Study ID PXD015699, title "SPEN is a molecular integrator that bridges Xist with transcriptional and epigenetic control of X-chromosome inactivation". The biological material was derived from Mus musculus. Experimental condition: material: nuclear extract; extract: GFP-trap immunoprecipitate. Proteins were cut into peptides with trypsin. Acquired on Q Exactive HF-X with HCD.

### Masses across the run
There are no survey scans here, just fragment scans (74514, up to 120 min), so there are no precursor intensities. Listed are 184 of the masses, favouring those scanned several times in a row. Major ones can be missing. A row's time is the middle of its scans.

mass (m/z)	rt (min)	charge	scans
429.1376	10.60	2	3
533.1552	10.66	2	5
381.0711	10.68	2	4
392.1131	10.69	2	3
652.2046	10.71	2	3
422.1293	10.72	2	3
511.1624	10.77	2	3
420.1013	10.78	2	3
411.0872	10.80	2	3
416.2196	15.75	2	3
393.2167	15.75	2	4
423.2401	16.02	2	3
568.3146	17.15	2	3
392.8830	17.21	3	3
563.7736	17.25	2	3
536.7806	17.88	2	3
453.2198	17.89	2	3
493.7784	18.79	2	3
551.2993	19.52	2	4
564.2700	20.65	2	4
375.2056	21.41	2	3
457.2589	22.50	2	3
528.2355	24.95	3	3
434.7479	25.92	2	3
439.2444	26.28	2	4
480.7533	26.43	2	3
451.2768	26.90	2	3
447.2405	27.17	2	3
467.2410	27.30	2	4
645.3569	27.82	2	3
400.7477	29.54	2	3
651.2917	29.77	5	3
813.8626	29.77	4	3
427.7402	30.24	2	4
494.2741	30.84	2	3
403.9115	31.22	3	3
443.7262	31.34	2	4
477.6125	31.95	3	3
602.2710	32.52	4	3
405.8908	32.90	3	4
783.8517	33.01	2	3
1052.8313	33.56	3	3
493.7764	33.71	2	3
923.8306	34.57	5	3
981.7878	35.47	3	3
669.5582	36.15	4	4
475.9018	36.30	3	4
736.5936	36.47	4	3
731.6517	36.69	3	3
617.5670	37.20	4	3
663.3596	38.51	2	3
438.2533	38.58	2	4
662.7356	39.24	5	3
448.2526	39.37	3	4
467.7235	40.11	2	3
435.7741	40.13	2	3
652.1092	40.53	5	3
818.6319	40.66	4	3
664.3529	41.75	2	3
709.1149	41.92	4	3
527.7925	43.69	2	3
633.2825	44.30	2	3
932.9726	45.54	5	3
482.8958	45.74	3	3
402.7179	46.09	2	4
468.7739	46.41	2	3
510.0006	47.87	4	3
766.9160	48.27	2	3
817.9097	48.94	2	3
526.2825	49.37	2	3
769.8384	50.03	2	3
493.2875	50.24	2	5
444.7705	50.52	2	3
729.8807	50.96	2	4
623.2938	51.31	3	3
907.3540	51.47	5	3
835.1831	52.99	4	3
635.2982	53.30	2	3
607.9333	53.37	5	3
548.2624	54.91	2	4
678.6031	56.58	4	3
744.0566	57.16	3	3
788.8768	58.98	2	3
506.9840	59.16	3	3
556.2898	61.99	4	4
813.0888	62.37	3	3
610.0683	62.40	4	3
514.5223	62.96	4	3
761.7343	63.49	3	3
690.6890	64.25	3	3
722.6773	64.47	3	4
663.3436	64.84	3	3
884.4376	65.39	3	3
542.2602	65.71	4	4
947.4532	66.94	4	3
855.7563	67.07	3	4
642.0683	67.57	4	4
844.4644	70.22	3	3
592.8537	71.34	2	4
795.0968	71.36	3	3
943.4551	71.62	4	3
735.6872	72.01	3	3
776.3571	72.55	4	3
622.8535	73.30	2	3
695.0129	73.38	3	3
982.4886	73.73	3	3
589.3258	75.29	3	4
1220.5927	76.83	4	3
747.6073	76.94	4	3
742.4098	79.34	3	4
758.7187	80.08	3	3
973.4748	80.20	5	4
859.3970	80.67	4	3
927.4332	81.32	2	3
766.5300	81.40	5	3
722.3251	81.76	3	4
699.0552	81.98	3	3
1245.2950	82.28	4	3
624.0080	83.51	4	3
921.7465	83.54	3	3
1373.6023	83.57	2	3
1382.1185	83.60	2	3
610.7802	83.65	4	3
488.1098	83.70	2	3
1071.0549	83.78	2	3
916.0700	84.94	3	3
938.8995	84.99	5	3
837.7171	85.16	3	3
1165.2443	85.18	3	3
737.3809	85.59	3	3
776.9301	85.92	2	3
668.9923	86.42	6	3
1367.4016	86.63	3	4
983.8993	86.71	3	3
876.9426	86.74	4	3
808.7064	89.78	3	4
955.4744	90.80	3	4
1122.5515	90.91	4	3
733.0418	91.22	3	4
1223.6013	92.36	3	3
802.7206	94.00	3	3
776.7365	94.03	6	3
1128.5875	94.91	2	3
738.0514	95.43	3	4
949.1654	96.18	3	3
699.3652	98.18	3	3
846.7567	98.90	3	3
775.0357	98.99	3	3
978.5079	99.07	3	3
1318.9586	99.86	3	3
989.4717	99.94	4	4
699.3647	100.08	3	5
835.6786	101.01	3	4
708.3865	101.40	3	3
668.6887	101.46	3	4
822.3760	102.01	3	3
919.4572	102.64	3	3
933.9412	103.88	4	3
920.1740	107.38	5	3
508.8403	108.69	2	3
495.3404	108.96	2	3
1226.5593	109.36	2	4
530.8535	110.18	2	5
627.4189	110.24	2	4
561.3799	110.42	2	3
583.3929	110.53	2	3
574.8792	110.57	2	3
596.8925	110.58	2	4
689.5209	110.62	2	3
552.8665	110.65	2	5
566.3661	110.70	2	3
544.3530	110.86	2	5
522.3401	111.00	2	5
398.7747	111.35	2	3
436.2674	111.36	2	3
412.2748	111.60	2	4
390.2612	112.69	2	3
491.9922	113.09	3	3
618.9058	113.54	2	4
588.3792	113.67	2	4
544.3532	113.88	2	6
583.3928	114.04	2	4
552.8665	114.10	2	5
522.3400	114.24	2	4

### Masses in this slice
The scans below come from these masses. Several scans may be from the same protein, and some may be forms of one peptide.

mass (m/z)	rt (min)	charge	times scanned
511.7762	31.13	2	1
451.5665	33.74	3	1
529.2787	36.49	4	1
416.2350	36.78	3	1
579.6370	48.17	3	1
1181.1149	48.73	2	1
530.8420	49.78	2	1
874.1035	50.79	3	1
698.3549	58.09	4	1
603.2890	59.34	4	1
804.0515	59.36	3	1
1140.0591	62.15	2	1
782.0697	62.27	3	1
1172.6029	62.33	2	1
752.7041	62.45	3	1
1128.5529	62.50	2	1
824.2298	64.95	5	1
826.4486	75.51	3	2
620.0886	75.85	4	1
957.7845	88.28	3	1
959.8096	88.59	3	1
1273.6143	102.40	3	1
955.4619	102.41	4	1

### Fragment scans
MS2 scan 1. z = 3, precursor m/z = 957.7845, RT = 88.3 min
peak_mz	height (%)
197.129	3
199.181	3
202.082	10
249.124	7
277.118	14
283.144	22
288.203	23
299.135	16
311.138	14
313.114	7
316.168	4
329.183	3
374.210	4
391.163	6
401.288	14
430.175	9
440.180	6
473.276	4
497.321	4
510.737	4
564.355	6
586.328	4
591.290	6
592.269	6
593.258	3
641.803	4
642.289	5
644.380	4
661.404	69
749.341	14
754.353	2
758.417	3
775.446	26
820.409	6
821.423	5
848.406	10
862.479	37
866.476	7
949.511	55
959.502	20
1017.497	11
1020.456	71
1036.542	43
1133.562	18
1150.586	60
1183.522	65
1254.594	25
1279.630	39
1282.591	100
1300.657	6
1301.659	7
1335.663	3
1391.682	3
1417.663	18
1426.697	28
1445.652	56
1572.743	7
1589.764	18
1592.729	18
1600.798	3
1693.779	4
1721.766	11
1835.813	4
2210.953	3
Putative peptide: (+42.01)-AANMYRVGDYVYFENSSSNPYLIR
Estimated probability: 99%
From: Metastasis-associated protein MTA1 (Mta1, Q8K4B0) (or a close relative)
Peak identities: y_2 = 288.203, y_3 = 401.288, y_4 = 564.355, y_5 = 661.404, y_6 = 775.446, y_7 = 862.479, y_8 = 949.511, y_9 = 1036.542, y_10 = 1150.586, y_11 = 1279.630, y_12 = 1426.697, y_13 = 1589.764, b_3 = 299.135, b_4 = 430.175, b_6 = 749.341, b_7 = 848.406, b_9 = 1020.456, b_9^2 = 510.737, b_10 = 1183.522, b_10^2 = 592.269, b_11 = 1282.591, b_11^2 = 641.803, b_12 = 1445.652, b_13 = 1592.729, b_14 = 1721.766, b_15 = 1835.813, b_19 = 2210.953, y_5-NH3 = 644.380, y_6-NH3 = 758.417, y_10-NH3 = 1133.562, y_13-NH3 = 1572.743, a_7 = 820.409, a_11 = 1254.594, a_12 = 1417.663, a_14 = 1693.779, int(NS) = 202.082, int(FE-CO) = 249.124, int(FE) = 277.118, int(YF-CO) = 283.144, int(YF) = 311.138, int(PYL) = 374.210, int(FEN) = 391.163, int(YFE) = 440.180

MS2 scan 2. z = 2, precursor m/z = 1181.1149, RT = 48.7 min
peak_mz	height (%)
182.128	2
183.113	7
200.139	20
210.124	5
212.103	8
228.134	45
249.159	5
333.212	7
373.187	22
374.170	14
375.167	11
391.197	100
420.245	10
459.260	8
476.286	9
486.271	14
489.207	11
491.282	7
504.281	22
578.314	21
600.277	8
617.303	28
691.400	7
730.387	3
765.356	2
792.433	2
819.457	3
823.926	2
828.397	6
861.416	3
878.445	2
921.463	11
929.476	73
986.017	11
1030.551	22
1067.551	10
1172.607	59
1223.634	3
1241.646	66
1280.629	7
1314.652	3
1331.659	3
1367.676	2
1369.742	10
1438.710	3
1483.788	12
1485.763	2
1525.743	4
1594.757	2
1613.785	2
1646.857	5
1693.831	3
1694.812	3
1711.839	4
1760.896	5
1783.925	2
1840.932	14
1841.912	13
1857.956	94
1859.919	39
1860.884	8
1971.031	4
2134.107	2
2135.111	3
Putative peptide: QVYIPNYNKPNPNQISASSVK
Estimated probability: 99%
From: Metastasis-associated protein MTA1 (Mta1, Q8K4B0)
Peak identities: y_3 = 333.212, y_4 = 420.245, y_5 = 491.282, y_6 = 578.314, y_7 = 691.400, y_8 = 819.457, y_10 = 1030.551, y_12 = 1241.646, y_13 = 1369.742, y_14 = 1483.788, y_15 = 1646.857, y_15^2 = 823.926, y_16 = 1760.896, y_17 = 1857.956, y_17^2 = 929.476, y_18 = 1971.031, y_18^2 = 986.017, y_19 = 2134.107, y_19^2 = 1067.551, b_2 = 228.134, b_3 = 391.197, b_4 = 504.281, b_7 = 878.445, b_11 = 1331.659, b_15 = 1783.925, y_12-H2O = 1223.634, y_17-NH3 = 1840.932, b_2-H2O = 210.124, b_3-H2O = 373.187, b_3-NH3 = 374.170, b_4-H2O = 486.271, b_7-NH3 = 861.416, b_11-NH3 = 1314.652, b_13-NH3 = 1525.743, a_2 = 200.139, a_4 = 476.286, p-NH3^2 = 1172.607, int(PN) = 212.103, int(PNY) = 375.167, int(PNYN) = 489.207, int(PNYNK) = 617.303, y_19 isotope = 2135.111

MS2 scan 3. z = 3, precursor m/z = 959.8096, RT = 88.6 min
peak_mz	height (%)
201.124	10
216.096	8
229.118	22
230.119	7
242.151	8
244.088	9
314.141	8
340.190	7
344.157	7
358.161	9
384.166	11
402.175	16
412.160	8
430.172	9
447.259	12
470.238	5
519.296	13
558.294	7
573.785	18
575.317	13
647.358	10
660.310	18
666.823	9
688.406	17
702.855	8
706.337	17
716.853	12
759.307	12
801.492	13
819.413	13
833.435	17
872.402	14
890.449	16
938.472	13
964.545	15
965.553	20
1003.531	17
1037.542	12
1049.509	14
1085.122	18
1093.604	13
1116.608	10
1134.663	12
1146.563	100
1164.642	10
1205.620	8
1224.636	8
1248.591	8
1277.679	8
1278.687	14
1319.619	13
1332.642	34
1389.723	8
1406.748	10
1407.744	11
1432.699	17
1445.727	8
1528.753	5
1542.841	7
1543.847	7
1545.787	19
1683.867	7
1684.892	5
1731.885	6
Putative peptide: EGGWPTAAHNNIALIWPSEWQMIQK
Estimated probability: 90%
From: Ubiquitin carboxyl-terminal hydrolase 48 (Usp48, Q3V0C5)
Peak identities: y_4 = 519.296, y_5 = 647.358, y_6 = 833.435, y_8 = 1049.509, y_9 = 1146.563, y_9^2 = 573.785, y_10 = 1332.642, y_10^2 = 666.823, y_11 = 1445.727, y_21^2 = 1224.636, b_4 = 430.172, b_13 = 1319.619, b_13^2 = 660.310, b_14 = 1432.699, b_14^2 = 716.853, b_15 = 1545.787, b_4-H2O = 412.160, b_15-NH3 = 1528.753, a_3 = 216.096, a_4 = 402.175, int(IQ) = 242.151

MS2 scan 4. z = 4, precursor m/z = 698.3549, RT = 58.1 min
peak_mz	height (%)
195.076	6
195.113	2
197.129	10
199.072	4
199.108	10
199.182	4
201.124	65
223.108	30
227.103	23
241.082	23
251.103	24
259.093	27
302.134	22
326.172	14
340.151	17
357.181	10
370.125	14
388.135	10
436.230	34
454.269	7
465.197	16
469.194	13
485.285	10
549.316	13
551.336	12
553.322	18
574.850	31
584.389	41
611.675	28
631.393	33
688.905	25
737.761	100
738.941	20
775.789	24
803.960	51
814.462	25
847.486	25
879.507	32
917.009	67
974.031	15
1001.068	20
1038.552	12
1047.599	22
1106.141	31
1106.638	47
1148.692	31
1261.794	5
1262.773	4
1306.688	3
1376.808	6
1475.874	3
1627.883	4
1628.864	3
Putative peptide: EVEEEVENPEMVDLPEKLKHQLR
Estimated probability: 90%
From: Metastasis-associated protein MTA1 (Mta1, Q8K4B0)
Peak identities: y_4 = 553.322, y_9 = 1148.692, y_9^2 = 574.850, y_10^2 = 631.393, y_11 = 1376.808, y_11^2 = 688.905, y_12 = 1475.874, y_13^2 = 803.960, y_15^2 = 917.009, y_15^3 = 611.675, y_16^2 = 974.031, y_17^2 = 1038.552, b_3-H2O = 340.151, b_4-H2O = 469.194, a_2 = 201.124, int(DLP) = 326.172, int(EEE-H2O) = 370.125, int(EEE) = 388.135

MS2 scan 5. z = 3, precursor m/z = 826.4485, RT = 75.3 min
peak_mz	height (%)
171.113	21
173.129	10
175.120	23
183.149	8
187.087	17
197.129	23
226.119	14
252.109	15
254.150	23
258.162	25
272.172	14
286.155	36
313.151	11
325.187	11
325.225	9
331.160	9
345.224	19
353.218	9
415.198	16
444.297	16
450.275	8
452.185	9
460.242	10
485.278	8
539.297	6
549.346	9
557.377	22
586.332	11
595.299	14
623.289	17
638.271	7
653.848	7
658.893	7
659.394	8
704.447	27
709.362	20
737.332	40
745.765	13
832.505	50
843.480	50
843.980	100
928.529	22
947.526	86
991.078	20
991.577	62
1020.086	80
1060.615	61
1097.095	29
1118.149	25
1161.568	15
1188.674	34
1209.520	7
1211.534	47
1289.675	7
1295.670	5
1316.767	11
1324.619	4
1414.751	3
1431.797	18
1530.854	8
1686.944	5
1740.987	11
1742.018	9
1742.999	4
Putative peptide: VWEAHNPLVDKQIDQFLVVAR
Estimated probability: 99%
From: Metastasis-associated protein MTA1 (Mta1, Q8K4B0)
Peak identities: y_1 = 175.120, y_3 = 345.224, y_4 = 444.297, y_5 = 557.377, y_6 = 704.447, y_7 = 832.505, y_8 = 947.526, y_9 = 1060.615, y_10 = 1188.674, y_11 = 1316.767, y_11^2 = 658.893, y_12 = 1431.797, y_13 = 1530.854, y_15 = 1740.987, b_2 = 286.155, b_3 = 415.198, b_5 = 623.289, b_6 = 737.332, b_10 = 1161.568, b_11 = 1289.675, b_12^2 = 709.362, y_10-NH3^2 = 586.332, y_12-NH3 = 1414.751, a_2 = 258.162, a_5 = 595.299, int(VA) = 171.113, int(HN) = 252.109, int(NPL) = 325.187, int(EAHN) = 452.185, y_11^2 isotope = 659.394

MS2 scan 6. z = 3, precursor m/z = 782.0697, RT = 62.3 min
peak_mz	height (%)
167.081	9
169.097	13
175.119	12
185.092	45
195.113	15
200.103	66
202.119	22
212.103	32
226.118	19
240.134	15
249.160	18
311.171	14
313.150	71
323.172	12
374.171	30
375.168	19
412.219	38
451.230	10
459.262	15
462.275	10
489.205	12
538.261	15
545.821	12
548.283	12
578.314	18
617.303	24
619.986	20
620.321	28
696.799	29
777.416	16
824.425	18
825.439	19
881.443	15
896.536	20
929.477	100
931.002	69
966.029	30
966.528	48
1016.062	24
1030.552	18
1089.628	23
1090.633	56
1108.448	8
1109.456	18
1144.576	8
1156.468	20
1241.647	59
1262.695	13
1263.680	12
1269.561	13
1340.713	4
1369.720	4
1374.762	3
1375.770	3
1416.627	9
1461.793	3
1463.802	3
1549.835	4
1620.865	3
Relative to scan 2, the neutral mass is about 17.03 Da lighter. Recurring here: scan 2's y_6, y_10, y_12 and y_17^2. Moved by the same mass: scan 2's b_3 to 374.171.
Putative peptide: (-17.03)-QVYIPNYNKPNPNQISASSVK
Estimated probability: 90%
From: Metastasis-associated protein MTA1 (Mta1, Q8K4B0)
Peak identities: y_6 = 578.314, y_10 = 1030.552, y_12 = 1241.647, y_17^2 = 929.477, b_3 = 374.171

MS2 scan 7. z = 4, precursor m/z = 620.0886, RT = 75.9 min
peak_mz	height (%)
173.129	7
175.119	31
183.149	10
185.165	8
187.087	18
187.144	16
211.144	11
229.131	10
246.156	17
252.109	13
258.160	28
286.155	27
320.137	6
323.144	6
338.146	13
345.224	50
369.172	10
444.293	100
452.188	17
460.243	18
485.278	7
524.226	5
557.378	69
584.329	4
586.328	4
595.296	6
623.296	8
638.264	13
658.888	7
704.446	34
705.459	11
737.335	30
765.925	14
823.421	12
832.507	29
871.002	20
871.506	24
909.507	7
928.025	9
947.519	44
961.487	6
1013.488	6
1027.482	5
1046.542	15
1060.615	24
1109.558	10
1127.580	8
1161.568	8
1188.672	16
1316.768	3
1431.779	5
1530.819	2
Same neutral mass as scan 5, in a different charge state. Recurring here: scan 5's y_4, y_5, y_6, y_7, y_9, y_10, y_11 and y_11^2.
Putative peptide: VWEAHNPLVDKQIDQFLVVAR
Estimated probability: 99%
From: Metastasis-associated protein MTA1 (Mta1, Q8K4B0)
Peak identities: y_1 = 175.119, y_2 = 246.156, y_3 = 345.224, y_4 = 444.293, y_5 = 557.378, y_6 = 704.446, y_7 = 832.507, y_9 = 1060.615, y_10 = 1188.672, y_11 = 1316.768, y_11^2 = 658.888, y_15^2 = 871.002, y_16^2 = 928.025, b_2 = 286.155, b_5 = 623.296, b_6 = 737.335, b_6^2 = 369.172, b_9 = 1046.542, b_10 = 1161.568, b_13 = 1530.819, b_14^2 = 823.421, y_2-NH3 = 229.131, y_10-NH3^2 = 586.328, a_2 = 258.160, a_5 = 595.296, int(PL-CO) = 183.149, int(PL) = 211.144, int(HN) = 252.109, int(EAH-H2O) = 320.137, int(AHN) = 323.144, int(EAH) = 338.146, int(EAHN) = 452.188, int(WEAH) = 524.226, y_15^2 isotope = 871.506

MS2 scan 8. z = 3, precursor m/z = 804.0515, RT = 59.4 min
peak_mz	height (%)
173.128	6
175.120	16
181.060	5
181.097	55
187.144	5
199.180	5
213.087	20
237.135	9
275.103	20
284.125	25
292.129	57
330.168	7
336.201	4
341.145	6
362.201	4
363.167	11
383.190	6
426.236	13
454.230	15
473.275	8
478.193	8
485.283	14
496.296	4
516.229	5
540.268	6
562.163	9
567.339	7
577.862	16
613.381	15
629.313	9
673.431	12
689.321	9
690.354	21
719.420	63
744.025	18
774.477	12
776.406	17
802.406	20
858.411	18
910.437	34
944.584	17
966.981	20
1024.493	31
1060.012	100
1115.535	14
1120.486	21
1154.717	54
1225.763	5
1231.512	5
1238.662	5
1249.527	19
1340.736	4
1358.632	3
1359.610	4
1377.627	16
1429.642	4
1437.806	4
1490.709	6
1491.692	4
Putative peptide: YQADITDLLKEGEEDGRDQSK
Estimated probability: 99%
From: Metastasis-associated protein MTA1 (Mta1, Q8K4B0)
Peak identities: y_3 = 362.201, y_6 = 690.354, y_10 = 1120.486, y_11 = 1249.527, y_12 = 1377.627, y_12^2 = 689.321, y_13 = 1490.709, y_14^2 = 802.406, y_16^2 = 910.437, y_17^2 = 966.981, y_18^2 = 1024.493, y_19^2 = 1060.012, b_2 = 292.129, b_3 = 363.167, b_4 = 478.193, y_11-H2O = 1231.512, y_12-H2O = 1359.610, y_20-NH3^2 = 1115.535, b_2-NH3 = 275.103, int(DIT) = 330.168

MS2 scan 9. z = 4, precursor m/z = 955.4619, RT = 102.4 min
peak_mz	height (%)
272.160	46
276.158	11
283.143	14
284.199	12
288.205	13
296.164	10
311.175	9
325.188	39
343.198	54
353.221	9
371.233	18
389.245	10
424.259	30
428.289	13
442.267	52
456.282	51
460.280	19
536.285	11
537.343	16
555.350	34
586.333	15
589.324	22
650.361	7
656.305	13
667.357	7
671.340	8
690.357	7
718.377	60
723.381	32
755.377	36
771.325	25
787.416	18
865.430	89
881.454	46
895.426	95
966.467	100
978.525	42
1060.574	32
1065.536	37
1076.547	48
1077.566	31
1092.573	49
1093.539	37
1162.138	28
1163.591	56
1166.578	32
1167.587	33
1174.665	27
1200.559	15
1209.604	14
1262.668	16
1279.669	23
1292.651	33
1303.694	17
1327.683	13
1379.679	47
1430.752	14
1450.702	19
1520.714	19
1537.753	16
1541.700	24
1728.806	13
Putative peptide: AISALVPQGGPVLCRDEMEEWSASEANLFEEALEK
Estimated probability: 90%
From: Metastasis-associated protein MTA1 (Mta1, Q8K4B0)
Peak identities: y_2 = 276.158, y_3 = 389.245, y_4 = 460.280, y_5 = 589.324, y_6 = 718.377, y_7 = 865.430, y_8 = 978.525, y_9 = 1092.573, y_10 = 1163.591, y_11 = 1292.651, y_12 = 1379.679, y_13 = 1450.702, y_14 = 1537.753, b_3 = 272.160, b_4 = 343.198, b_5 = 456.282, b_6 = 555.350, y_3-H2O = 371.233, y_4-H2O = 442.267, y_14-NH3 = 1520.714, b_4-H2O = 325.188, b_6-H2O = 537.343, a_5 = 428.289, int(PQG) = 283.143, int(ALV) = 284.199, int(GGPV) = 311.175, int(PQGGPV) = 536.285

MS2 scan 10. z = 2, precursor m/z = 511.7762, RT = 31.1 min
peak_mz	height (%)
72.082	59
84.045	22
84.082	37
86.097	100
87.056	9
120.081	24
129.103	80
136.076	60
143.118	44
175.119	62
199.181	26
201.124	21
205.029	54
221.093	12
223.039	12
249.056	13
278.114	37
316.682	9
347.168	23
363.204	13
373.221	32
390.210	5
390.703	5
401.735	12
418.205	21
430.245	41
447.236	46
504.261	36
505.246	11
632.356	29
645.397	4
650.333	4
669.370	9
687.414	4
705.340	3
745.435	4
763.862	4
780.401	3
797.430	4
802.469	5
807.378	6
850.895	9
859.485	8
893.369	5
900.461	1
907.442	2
Putative peptide: YGGLKMPTR
Estimated probability: 99%
From: Metastasis-associated protein MTA1 (Mta1, Q8K4B0)
Peak identities: y_1 = 175.119, y_3 = 373.221, y_4 = 504.261, y_5 = 632.356, y_5^2 = 316.682, y_6 = 745.435, y_7 = 802.469, y_7^2 = 401.735, y_8 = 859.485, y_8^2 = 430.245, b_2 = 221.093, b_3 = 278.114, b_6 = 650.333, imm K-NH3 = 84.082, imm L/I = 86.097, imm Y = 136.076

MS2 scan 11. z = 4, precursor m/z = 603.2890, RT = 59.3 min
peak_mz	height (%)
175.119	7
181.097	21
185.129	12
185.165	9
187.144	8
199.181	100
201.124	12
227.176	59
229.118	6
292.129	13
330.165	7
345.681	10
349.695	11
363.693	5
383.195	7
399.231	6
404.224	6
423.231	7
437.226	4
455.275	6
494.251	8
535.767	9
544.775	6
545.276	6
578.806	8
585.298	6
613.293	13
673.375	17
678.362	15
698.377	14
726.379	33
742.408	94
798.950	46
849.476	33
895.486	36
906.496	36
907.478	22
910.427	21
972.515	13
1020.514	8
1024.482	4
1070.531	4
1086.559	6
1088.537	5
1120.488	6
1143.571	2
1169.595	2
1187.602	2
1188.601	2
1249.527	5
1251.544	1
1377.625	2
The same neutral mass as scan 8, in a different charge state and at about the same time. Recurring here: scan 8's b_2, y_10, y_11, y_12, y_16^2 and y_18^2.
Putative peptide: YQADITDLLKEGEEDGRDQSK
Estimated probability: 90%
From: Metastasis-associated protein MTA1 (Mta1, Q8K4B0)
Peak identities: y_6^2 = 345.681, y_10 = 1120.488, y_11 = 1249.527, y_12 = 1377.625, y_16^2 = 910.427, y_18^2 = 1024.482, b_2 = 292.129

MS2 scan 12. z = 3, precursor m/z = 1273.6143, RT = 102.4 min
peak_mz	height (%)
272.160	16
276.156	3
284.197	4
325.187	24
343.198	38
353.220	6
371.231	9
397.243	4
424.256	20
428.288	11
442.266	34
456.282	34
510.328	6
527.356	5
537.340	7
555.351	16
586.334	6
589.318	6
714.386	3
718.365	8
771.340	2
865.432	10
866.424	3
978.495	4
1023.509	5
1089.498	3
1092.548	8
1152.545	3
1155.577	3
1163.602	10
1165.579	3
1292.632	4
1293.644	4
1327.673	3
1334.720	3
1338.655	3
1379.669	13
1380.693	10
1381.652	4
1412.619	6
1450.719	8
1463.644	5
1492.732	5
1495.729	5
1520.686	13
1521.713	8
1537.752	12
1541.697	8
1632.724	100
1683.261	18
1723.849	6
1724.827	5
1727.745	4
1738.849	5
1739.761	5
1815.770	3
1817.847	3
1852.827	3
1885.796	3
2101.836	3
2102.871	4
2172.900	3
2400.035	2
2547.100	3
Same neutral mass as scan 9, in a different charge state and at about the same time. Shared peaks include scan 9's y_5, y_6, y_7, y_10, y_11, y_12, y_13 and y_14.
Putative peptide: AISALVPQGGPVLCRDEMEEWSASEANLFEEALEK
Estimated probability: 99%
From: Metastasis-associated protein MTA1 (Mta1, Q8K4B0)
Peak identities: y_2 = 276.156, y_5 = 589.318, y_6 = 718.365, y_7 = 865.432, y_8 = 978.495, y_9 = 1092.548, y_10 = 1163.602, y_11 = 1292.632, y_12 = 1379.669, y_13 = 1450.719, y_14 = 1537.752, y_15 = 1723.849, y_16 = 1852.827, y_29^2 = 1632.724, y_31^2 = 1738.849, y_33^2 = 1817.847, b_3 = 272.160, b_4 = 343.198, b_5 = 456.282, b_6 = 555.351, y_3-H2O = 371.231, y_4-H2O = 442.266, y_14-NH3 = 1520.686, b_4-H2O = 325.187, b_6-H2O = 537.340, a_5 = 428.288, a_6 = 527.356, int(ALV) = 284.197, y_11 isotope = 1293.644

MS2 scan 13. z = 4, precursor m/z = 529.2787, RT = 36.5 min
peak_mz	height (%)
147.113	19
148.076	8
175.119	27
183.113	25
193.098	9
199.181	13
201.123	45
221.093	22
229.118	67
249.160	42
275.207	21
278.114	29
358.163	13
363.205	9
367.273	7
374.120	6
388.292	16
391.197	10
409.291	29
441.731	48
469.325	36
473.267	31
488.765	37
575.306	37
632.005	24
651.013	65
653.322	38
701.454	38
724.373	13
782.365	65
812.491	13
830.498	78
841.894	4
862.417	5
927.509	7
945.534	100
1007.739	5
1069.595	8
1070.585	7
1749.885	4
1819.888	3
Against scan 10, the neutral mass is about 1091.55 Da heavier. Recurring here: scan 10's b_2, b_3 and y_1.
Putative peptide: YGGLKMPTRLDGERPGPNR
Estimated probability: 90%
From: Metastasis-associated protein MTA1 (Mta1, Q8K4B0)
Peak identities: y_1 = 175.119, y_8^2 = 441.731, y_15^3 = 575.306, y_17^3 = 632.005, y_18^3 = 651.013, b_2 = 221.093, b_3 = 278.114, b_4 = 391.197, y_13-NH3^2 = 724.373, a_2 = 193.098, a_4 = 363.205

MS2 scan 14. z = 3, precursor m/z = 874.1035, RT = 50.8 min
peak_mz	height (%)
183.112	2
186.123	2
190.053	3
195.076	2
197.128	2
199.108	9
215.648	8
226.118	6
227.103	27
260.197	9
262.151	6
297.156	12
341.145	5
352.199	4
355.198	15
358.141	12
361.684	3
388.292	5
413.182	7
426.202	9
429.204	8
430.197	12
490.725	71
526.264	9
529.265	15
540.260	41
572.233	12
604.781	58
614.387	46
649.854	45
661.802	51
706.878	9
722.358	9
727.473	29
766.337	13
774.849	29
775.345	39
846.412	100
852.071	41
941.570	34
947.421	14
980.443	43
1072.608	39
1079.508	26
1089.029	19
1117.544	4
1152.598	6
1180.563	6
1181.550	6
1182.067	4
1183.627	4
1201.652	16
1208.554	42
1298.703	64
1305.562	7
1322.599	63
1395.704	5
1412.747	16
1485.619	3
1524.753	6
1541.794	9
Putative peptide: HAREVEEEVENPEMVDLPEKLK
Estimated probability: 99%
From: a variant or close relative of Metastasis-associated protein MTA1 (Mta1, Q8K4B0)
Peak identities: y_2 = 260.197, y_3 = 388.292, y_5 = 614.387, y_6 = 727.473, y_8 = 941.570, y_9 = 1072.608, y_10 = 1201.652, y_11 = 1298.703, y_11^2 = 649.854, y_12 = 1412.747, y_12^2 = 706.878, y_13 = 1541.794, b_6 = 722.358, b_6^2 = 361.684, b_7^2 = 426.202, b_8 = 980.443, b_8^2 = 490.725, b_9 = 1079.508, b_9^2 = 540.260, b_10 = 1208.554, b_10^2 = 604.781, b_11 = 1322.599, b_11^2 = 661.802, b_13^2 = 774.849, b_16^2 = 947.421, y_13-NH3 = 1524.753, b_11-NH3 = 1305.562, b_13-NH3^2 = 766.337, a_10 = 1180.563, int(PE-CO) = 199.108, int(PE) = 227.103, int(ENP) = 341.145, int(PEK) = 355.198, int(PEM) = 358.141, b_13^2 isotope = 775.345

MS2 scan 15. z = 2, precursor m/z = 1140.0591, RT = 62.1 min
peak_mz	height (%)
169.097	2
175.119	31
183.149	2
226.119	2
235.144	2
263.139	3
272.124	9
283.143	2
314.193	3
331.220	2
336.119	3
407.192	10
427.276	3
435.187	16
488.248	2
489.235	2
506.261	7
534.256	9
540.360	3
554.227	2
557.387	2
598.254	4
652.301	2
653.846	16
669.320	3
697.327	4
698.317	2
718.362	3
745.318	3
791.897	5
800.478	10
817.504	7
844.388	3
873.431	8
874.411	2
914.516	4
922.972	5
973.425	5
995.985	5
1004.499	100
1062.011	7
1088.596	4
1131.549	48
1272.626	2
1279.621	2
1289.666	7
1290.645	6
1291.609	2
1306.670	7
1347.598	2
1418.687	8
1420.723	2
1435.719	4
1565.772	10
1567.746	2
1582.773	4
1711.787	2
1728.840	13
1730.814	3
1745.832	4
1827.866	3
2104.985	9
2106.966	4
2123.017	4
Putative peptide: VGDYVYFENSSSNPYLIRR
Estimated probability: 99%
From: Metastasis-associated protein MTA1 (Mta1, Q8K4B0) (or a close relative)
Peak identities: y_1 = 175.119, y_2 = 331.220, y_4 = 557.387, y_6 = 817.504, y_11 = 1306.670, y_11^2 = 653.846, y_12 = 1435.719, y_12^2 = 718.362, y_13^2 = 791.897, y_14^2 = 873.431, y_15^2 = 922.972, y_16^2 = 1004.499, y_17 = 2123.017, y_17^2 = 1062.011, b_3 = 272.124, b_4 = 435.187, b_5 = 534.256, b_6 = 697.327, b_7 = 844.388, b_8 = 973.425, b_18 = 2104.985, y_2-NH3 = 314.193, y_3-NH3 = 427.276, y_4-NH3 = 540.360, y_6-NH3 = 800.478, y_7-NH3 = 914.516, y_9-NH3 = 1088.596, y_11-NH3 = 1289.666, y_12-NH3 = 1418.687, y_13-NH3 = 1565.772, y_14-NH3 = 1728.840, y_16-NH3^2 = 995.985, a_4 = 407.192, a_5 = 506.261, a_6 = 669.320, p-NH3^2 = 1131.549, int(YV-CO) = 235.144, int(YV) = 263.139, int(GDY) = 336.119, int(NPYL) = 488.248, int(YFEN) = 554.227

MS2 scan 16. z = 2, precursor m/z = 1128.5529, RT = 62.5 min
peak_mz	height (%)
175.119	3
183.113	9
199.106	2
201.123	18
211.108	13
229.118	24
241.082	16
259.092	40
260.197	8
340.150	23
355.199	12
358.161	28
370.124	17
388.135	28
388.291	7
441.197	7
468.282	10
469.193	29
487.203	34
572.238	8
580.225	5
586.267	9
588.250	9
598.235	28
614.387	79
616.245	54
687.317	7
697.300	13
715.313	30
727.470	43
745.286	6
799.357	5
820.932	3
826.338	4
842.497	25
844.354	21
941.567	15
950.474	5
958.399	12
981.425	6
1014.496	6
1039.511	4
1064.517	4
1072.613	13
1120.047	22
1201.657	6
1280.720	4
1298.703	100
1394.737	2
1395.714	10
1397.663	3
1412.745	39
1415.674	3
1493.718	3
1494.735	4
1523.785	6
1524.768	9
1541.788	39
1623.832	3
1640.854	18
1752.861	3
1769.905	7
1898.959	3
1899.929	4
Against scan 14, this peptide measures about 364.20 Da lighter. The peaks in common include that scan's y_5, y_6, y_8, y_9, y_10, y_11, y_12 and y_13. Moved by the same mass: scan 14's b_6 to 358.161 (b_3 here), b_8 to 616.245 (b_5 here), b_9 to 715.313 (b_6 here), b_10 to 844.354 (b_7 here), b_11 to 958.399 (b_8 here).
Putative peptide: EVEEEVENPEMVDLPEKLK
Estimated probability: 99%
From: Metastasis-associated protein MTA1 (Mta1, Q8K4B0)
Peak identities: y_2 = 260.197, y_3 = 388.291, y_5 = 614.387, y_6 = 727.470, y_7 = 842.497, y_8 = 941.567, y_9 = 1072.613, y_10 = 1201.657, y_11 = 1298.703, y_12 = 1412.745, y_13 = 1541.788, y_14 = 1640.854, y_14^2 = 820.932, y_15 = 1769.905, y_17^2 = 1014.496, b_2 = 229.118, b_3 = 358.161, b_4 = 487.203, b_5 = 616.245, b_6 = 715.313, b_7 = 844.354, b_8 = 958.399, y_12-H2O = 1394.737, y_12-NH3 = 1395.714, y_13-H2O = 1523.785, y_13-NH3 = 1524.768, y_14-NH3 = 1623.832, y_15-NH3 = 1752.861, b_2-H2O = 211.108, b_3-H2O = 340.150, b_4-H2O = 469.193, b_5-H2O = 598.235, b_6-H2O = 697.300, b_7-H2O = 826.338, a_2 = 201.123, a_5 = 588.250, a_6 = 687.317, p-NH3^2 = 1120.047, int(EE-H2O) = 241.082, int(EE) = 259.092, int(PEK) = 355.199, int(EEE-H2O) = 370.124, int(EEE) = 388.135, int(LPEK) = 468.282, int(PEMVD) = 572.238

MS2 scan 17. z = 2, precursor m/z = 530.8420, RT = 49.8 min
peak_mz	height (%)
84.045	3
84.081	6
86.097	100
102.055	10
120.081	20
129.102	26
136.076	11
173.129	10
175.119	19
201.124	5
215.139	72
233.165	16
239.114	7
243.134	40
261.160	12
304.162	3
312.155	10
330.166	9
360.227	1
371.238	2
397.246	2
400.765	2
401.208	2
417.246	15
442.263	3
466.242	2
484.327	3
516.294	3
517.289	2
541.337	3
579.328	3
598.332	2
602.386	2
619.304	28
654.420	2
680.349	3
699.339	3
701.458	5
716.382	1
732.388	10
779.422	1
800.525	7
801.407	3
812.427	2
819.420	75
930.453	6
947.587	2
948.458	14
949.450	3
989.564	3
Putative peptide: LFVVDKVIK
Estimated probability: 98%
From: Ubiquitin carboxyl-terminal hydrolase 48 (Usp48, Q3V0C5)
Peak identities: y_5 = 602.386, y_6 = 701.458, y_7 = 800.525, y_7^2 = 400.765, y_8 = 947.587, b_2 = 261.160, b_3 = 360.227, y_1-H2O = 129.102, a_2 = 233.165, int(VVDK) = 442.263, imm K-NH3 = 84.081, imm L/I = 86.097, imm F = 120.081

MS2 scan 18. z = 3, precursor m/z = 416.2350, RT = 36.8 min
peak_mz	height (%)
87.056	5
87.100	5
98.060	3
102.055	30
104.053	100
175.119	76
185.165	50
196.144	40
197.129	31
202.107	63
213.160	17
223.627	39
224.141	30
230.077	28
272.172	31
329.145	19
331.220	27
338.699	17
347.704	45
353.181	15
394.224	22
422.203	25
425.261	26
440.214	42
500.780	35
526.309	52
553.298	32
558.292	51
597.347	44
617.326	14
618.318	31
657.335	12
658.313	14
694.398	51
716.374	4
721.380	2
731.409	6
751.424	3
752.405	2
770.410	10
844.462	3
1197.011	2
Putative peptide: QLE(-18.01)SLPATHIR
Estimated probability: 50%
Other possibilities: QLES(-18.01)LPATHIR (35%); something unlisted (15%)
From: Metastasis-associated protein MTA1 (Mta1, Q8K4B0)
Peak identities for the leading candidate: y_1 = 175.119, y_3 = 425.261, y_4 = 526.309, y_5 = 597.347, y_6 = 694.398, y_6^2 = 347.704, b_3 = 353.181, b_4 = 440.214, b_5 = 553.298, b_7 = 721.380, y_6-H2O^2 = 338.699, b_2-H2O = 224.141, b_4-H2O = 422.203

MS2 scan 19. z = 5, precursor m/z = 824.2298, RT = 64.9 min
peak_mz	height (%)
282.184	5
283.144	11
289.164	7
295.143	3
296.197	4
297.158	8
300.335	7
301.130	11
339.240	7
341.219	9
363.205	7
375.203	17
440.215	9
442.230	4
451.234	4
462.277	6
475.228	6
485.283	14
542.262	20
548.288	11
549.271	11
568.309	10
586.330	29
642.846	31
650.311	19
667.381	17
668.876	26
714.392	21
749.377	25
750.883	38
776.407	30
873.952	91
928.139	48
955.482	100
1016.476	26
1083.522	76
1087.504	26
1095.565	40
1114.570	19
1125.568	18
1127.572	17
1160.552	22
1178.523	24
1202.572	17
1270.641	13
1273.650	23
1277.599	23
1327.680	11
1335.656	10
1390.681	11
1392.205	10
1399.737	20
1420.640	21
Putative peptide: unknown

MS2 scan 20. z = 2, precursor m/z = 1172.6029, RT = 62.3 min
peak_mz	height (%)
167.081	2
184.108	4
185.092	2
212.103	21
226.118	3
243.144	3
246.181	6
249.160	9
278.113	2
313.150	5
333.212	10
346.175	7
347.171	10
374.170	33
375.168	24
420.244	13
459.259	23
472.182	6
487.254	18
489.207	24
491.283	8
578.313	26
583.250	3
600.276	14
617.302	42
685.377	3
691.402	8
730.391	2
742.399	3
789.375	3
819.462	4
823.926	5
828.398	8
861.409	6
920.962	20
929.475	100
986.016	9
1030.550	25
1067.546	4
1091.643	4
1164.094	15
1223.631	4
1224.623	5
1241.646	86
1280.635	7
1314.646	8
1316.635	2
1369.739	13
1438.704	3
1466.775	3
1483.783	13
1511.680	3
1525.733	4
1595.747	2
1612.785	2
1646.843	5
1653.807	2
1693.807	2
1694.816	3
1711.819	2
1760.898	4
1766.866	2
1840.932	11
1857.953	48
Same neutral mass as scan 6, in a different charge state and at about the same time. Recurring here: that scan's b_3, y_6, y_10, y_12 and y_17^2.
Putative peptide: (-17.03)-QVYIPNYNKPNPNQISASSVK
Estimated probability: 99%
From: Metastasis-associated protein MTA1 (Mta1, Q8K4B0)
Peak identities: y_2 = 246.181, y_3 = 333.212, y_4 = 420.244, y_5 = 491.283, y_6 = 578.313, y_7 = 691.402, y_8 = 819.462, y_10 = 1030.550, y_12 = 1241.646, y_13 = 1369.739, y_13^2 = 685.377, y_14 = 1483.783, y_14^2 = 742.399, y_15 = 1646.843, y_15^2 = 823.926, y_16 = 1760.898, y_17 = 1857.953, y_17^2 = 929.475, y_18^2 = 986.016, y_19^2 = 1067.546, b_3 = 374.170, b_4 = 487.254, b_7 = 861.409, b_11 = 1314.646, b_13 = 1525.733, b_14 = 1653.807, y_12-H2O = 1223.631, y_12-NH3 = 1224.623, y_17-NH3^2 = 920.962, a_3 = 346.175, a_4 = 459.259, p-NH3^2 = 1164.094, int(PN-CO) = 184.108, int(PN) = 212.103, int(NK) = 243.144, int(NY) = 278.113, int(PNY) = 375.168, int(PNYN) = 489.207, int(PNYNK) = 617.302

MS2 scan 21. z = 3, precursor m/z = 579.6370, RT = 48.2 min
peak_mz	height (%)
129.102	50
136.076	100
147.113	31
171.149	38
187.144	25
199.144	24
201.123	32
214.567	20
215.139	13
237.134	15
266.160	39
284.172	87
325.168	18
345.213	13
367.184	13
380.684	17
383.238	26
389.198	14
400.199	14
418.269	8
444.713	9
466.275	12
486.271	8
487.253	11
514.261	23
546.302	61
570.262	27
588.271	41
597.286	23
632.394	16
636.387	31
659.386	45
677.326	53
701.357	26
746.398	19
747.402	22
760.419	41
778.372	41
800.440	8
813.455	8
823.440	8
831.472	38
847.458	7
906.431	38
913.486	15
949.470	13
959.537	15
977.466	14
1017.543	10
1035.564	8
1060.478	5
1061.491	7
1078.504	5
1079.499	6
Putative peptide: DLREYTQATIYVHK
Estimated probability: 99%
From: Ubiquitin carboxyl-terminal hydrolase 48 (Usp48, Q3V0C5)
Peak identities: y_1 = 147.113, y_2 = 284.172, y_3 = 383.238, y_4 = 546.302, y_5 = 659.386, y_7 = 831.472, y_8 = 959.537, b_4 = 514.261, b_5 = 677.326, b_6 = 778.372, b_7 = 906.431, b_8 = 977.466, y_1-H2O = 129.102, y_2-H2O = 266.160, y_7-H2O = 813.455, b_6-H2O^2 = 380.684, b_7-H2O^2 = 444.713, b_9-NH3 = 1061.491, a_2 = 201.123, a_8 = 949.470, int(TI-CO) = 187.144, int(TI) = 215.139, int(VH) = 237.134, int(YVH) = 400.199, imm Y = 136.076

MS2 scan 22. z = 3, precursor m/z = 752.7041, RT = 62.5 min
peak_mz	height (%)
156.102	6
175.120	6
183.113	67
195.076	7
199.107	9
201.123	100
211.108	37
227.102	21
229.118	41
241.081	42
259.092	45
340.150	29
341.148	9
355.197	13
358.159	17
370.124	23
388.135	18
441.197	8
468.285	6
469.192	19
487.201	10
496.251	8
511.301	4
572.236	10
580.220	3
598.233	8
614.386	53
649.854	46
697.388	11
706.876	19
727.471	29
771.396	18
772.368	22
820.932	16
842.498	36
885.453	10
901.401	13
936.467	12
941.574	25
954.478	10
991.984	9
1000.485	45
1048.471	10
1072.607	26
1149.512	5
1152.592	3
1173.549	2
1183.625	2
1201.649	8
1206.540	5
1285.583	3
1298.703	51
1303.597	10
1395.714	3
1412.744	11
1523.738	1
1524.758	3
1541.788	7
The same neutral mass as scan 16, in a different charge state and at about the same time. Shared peaks include that scan's y_7, y_8, y_9, y_10, y_11, y_12, y_13 and y_14^2.
Putative peptide: EVEEEVENPEMVDLPEKLK
Estimated probability: 99%
From: Metastasis-associated protein MTA1 (Mta1, Q8K4B0)
Peak identities: y_5 = 614.386, y_6 = 727.471, y_7 = 842.498, y_8 = 941.574, y_9 = 1072.607, y_10 = 1201.649, y_11 = 1298.703, y_11^2 = 649.854, y_12 = 1412.744, y_12^2 = 706.876, y_13 = 1541.788, y_13^2 = 771.396, y_14^2 = 820.932, y_15^2 = 885.453, b_2 = 229.118, b_3 = 358.159, b_4 = 487.201, y_12-NH3 = 1395.714, y_13-NH3 = 1524.758, b_2-H2O = 211.108, b_3-H2O = 340.150, b_4-H2O = 469.192, b_5-H2O = 598.233, a_2 = 201.123, int(PE-CO) = 199.107, int(PE) = 227.102, int(EE-H2O) = 241.081, int(EE) = 259.092, int(ENP) = 341.148, int(PEK) = 355.197, int(EEE-H2O) = 370.124, int(EEE) = 388.135, int(LPEK) = 468.285, int(PEMVD) = 572.236
Probably co-isolated: EQPPRFAQPGTFEFEYASR, 3+, precursor 753.03. Ions: y_1 = 175.120, y_4 = 496.251, y_7 = 901.401, b_8 = 954.478, y_8 = 1048.471, y_10 = 1206.540, y_11 = 1303.597

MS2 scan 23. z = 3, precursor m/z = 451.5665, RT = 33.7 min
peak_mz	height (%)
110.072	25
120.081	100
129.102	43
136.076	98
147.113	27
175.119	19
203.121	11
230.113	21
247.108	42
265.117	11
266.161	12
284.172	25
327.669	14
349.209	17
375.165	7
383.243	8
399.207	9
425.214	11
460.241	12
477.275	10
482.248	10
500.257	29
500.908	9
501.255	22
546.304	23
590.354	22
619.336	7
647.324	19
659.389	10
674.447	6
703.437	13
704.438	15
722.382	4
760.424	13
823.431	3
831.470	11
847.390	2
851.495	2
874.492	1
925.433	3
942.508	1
Relative to scan 21, this peptide measures about 384.21 Da lighter. Shared peaks include that scan's y_1, y_2, y_3, y_4, y_5 and y_7.
Putative peptide: EYTQATIYVHK
Estimated probability: 99%
From: Ubiquitin carboxyl-terminal hydrolase 48 (Usp48, Q3V0C5)
Peak identities: y_1 = 147.113, y_2 = 284.172, y_3 = 383.243, y_4 = 546.304, y_5 = 659.389, y_7 = 831.470, y_1-H2O = 129.102, y_2-H2O = 266.161, y_8-NH3 = 942.508, a_2 = 265.117, imm H = 110.072, imm Y = 136.076
Probably co-isolated: NRQTFLLQTTK, 3+, precursor 450.59. Ions: y_3 = 349.209, b_3 = 399.207, b_4 = 500.257, y_5 = 590.354, b_5 = 647.324, y_6 = 703.437

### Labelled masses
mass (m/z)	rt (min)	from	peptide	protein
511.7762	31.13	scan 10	YGGLKMPTR	Mta1
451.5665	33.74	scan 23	EYTQATIYVHK	Usp48
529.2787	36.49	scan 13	YGGLKMPTRLDGERPGPNR	Mta1
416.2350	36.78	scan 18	QLE(-18.01)SLPATHIR (site uncertain)	Mta1
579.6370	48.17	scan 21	DLREYTQATIYVHK	Usp48
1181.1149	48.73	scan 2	QVYIPNYNKPNPNQISASSVK	Mta1
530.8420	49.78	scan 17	LFVVDKVIK	Usp48
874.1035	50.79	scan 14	HAREVEEEVENPEMVDLPEKLK	a variant or close relative of Mta1
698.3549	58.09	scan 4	EVEEEVENPEMVDLPEKLKHQLR	Mta1
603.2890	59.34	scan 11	YQADITDLLKEGEEDGRDQSK	Mta1
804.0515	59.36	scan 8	YQADITDLLKEGEEDGRDQSK	Mta1
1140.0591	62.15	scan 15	VGDYVYFENSSSNPYLIRR	Mta1 (or a close relative)
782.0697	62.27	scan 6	(-17.03)-QVYIPNYNKPNPNQISASSVK	Mta1
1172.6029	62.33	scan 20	(-17.03)-QVYIPNYNKPNPNQISASSVK	Mta1
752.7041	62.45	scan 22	EVEEEVENPEMVDLPEKLK	Mta1
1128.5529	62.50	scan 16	EVEEEVENPEMVDLPEKLK	Mta1
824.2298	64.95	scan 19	unassigned	-
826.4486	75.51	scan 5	VWEAHNPLVDKQIDQFLVVAR	Mta1
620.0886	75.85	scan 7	VWEAHNPLVDKQIDQFLVVAR	Mta1
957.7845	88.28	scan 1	(+42.01)-AANMYRVGDYVYFENSSSNPYLIR	Mta1 (or a close relative)
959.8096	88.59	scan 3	EGGWPTAAHNNIALIWPSEWQMIQK	Usp48
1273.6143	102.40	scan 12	AISALVPQGGPVLCRDEMEEWSASEANLFEEALEK	Mta1
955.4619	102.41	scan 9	AISALVPQGGPVLCRDEMEEWSASEANLFEEALEK	Mta1

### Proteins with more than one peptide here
- Scans 1, 2, 4, 5, 6, 7, 8, 9, 10, 11, 12, 13, 14, 15, 16, 18, 20 and 22: 12 peptides of Metastasis-associated protein MTA1 (Mta1, Q8K4B0) or of its close relatives.
- Scans 3, 17, 21 and 23: 4 peptides of Ubiquitin carboxyl-terminal hydrolase 48 (Usp48, Q3V0C5). These scans cover residues 802-835 and 872-885 of its 1052 residues.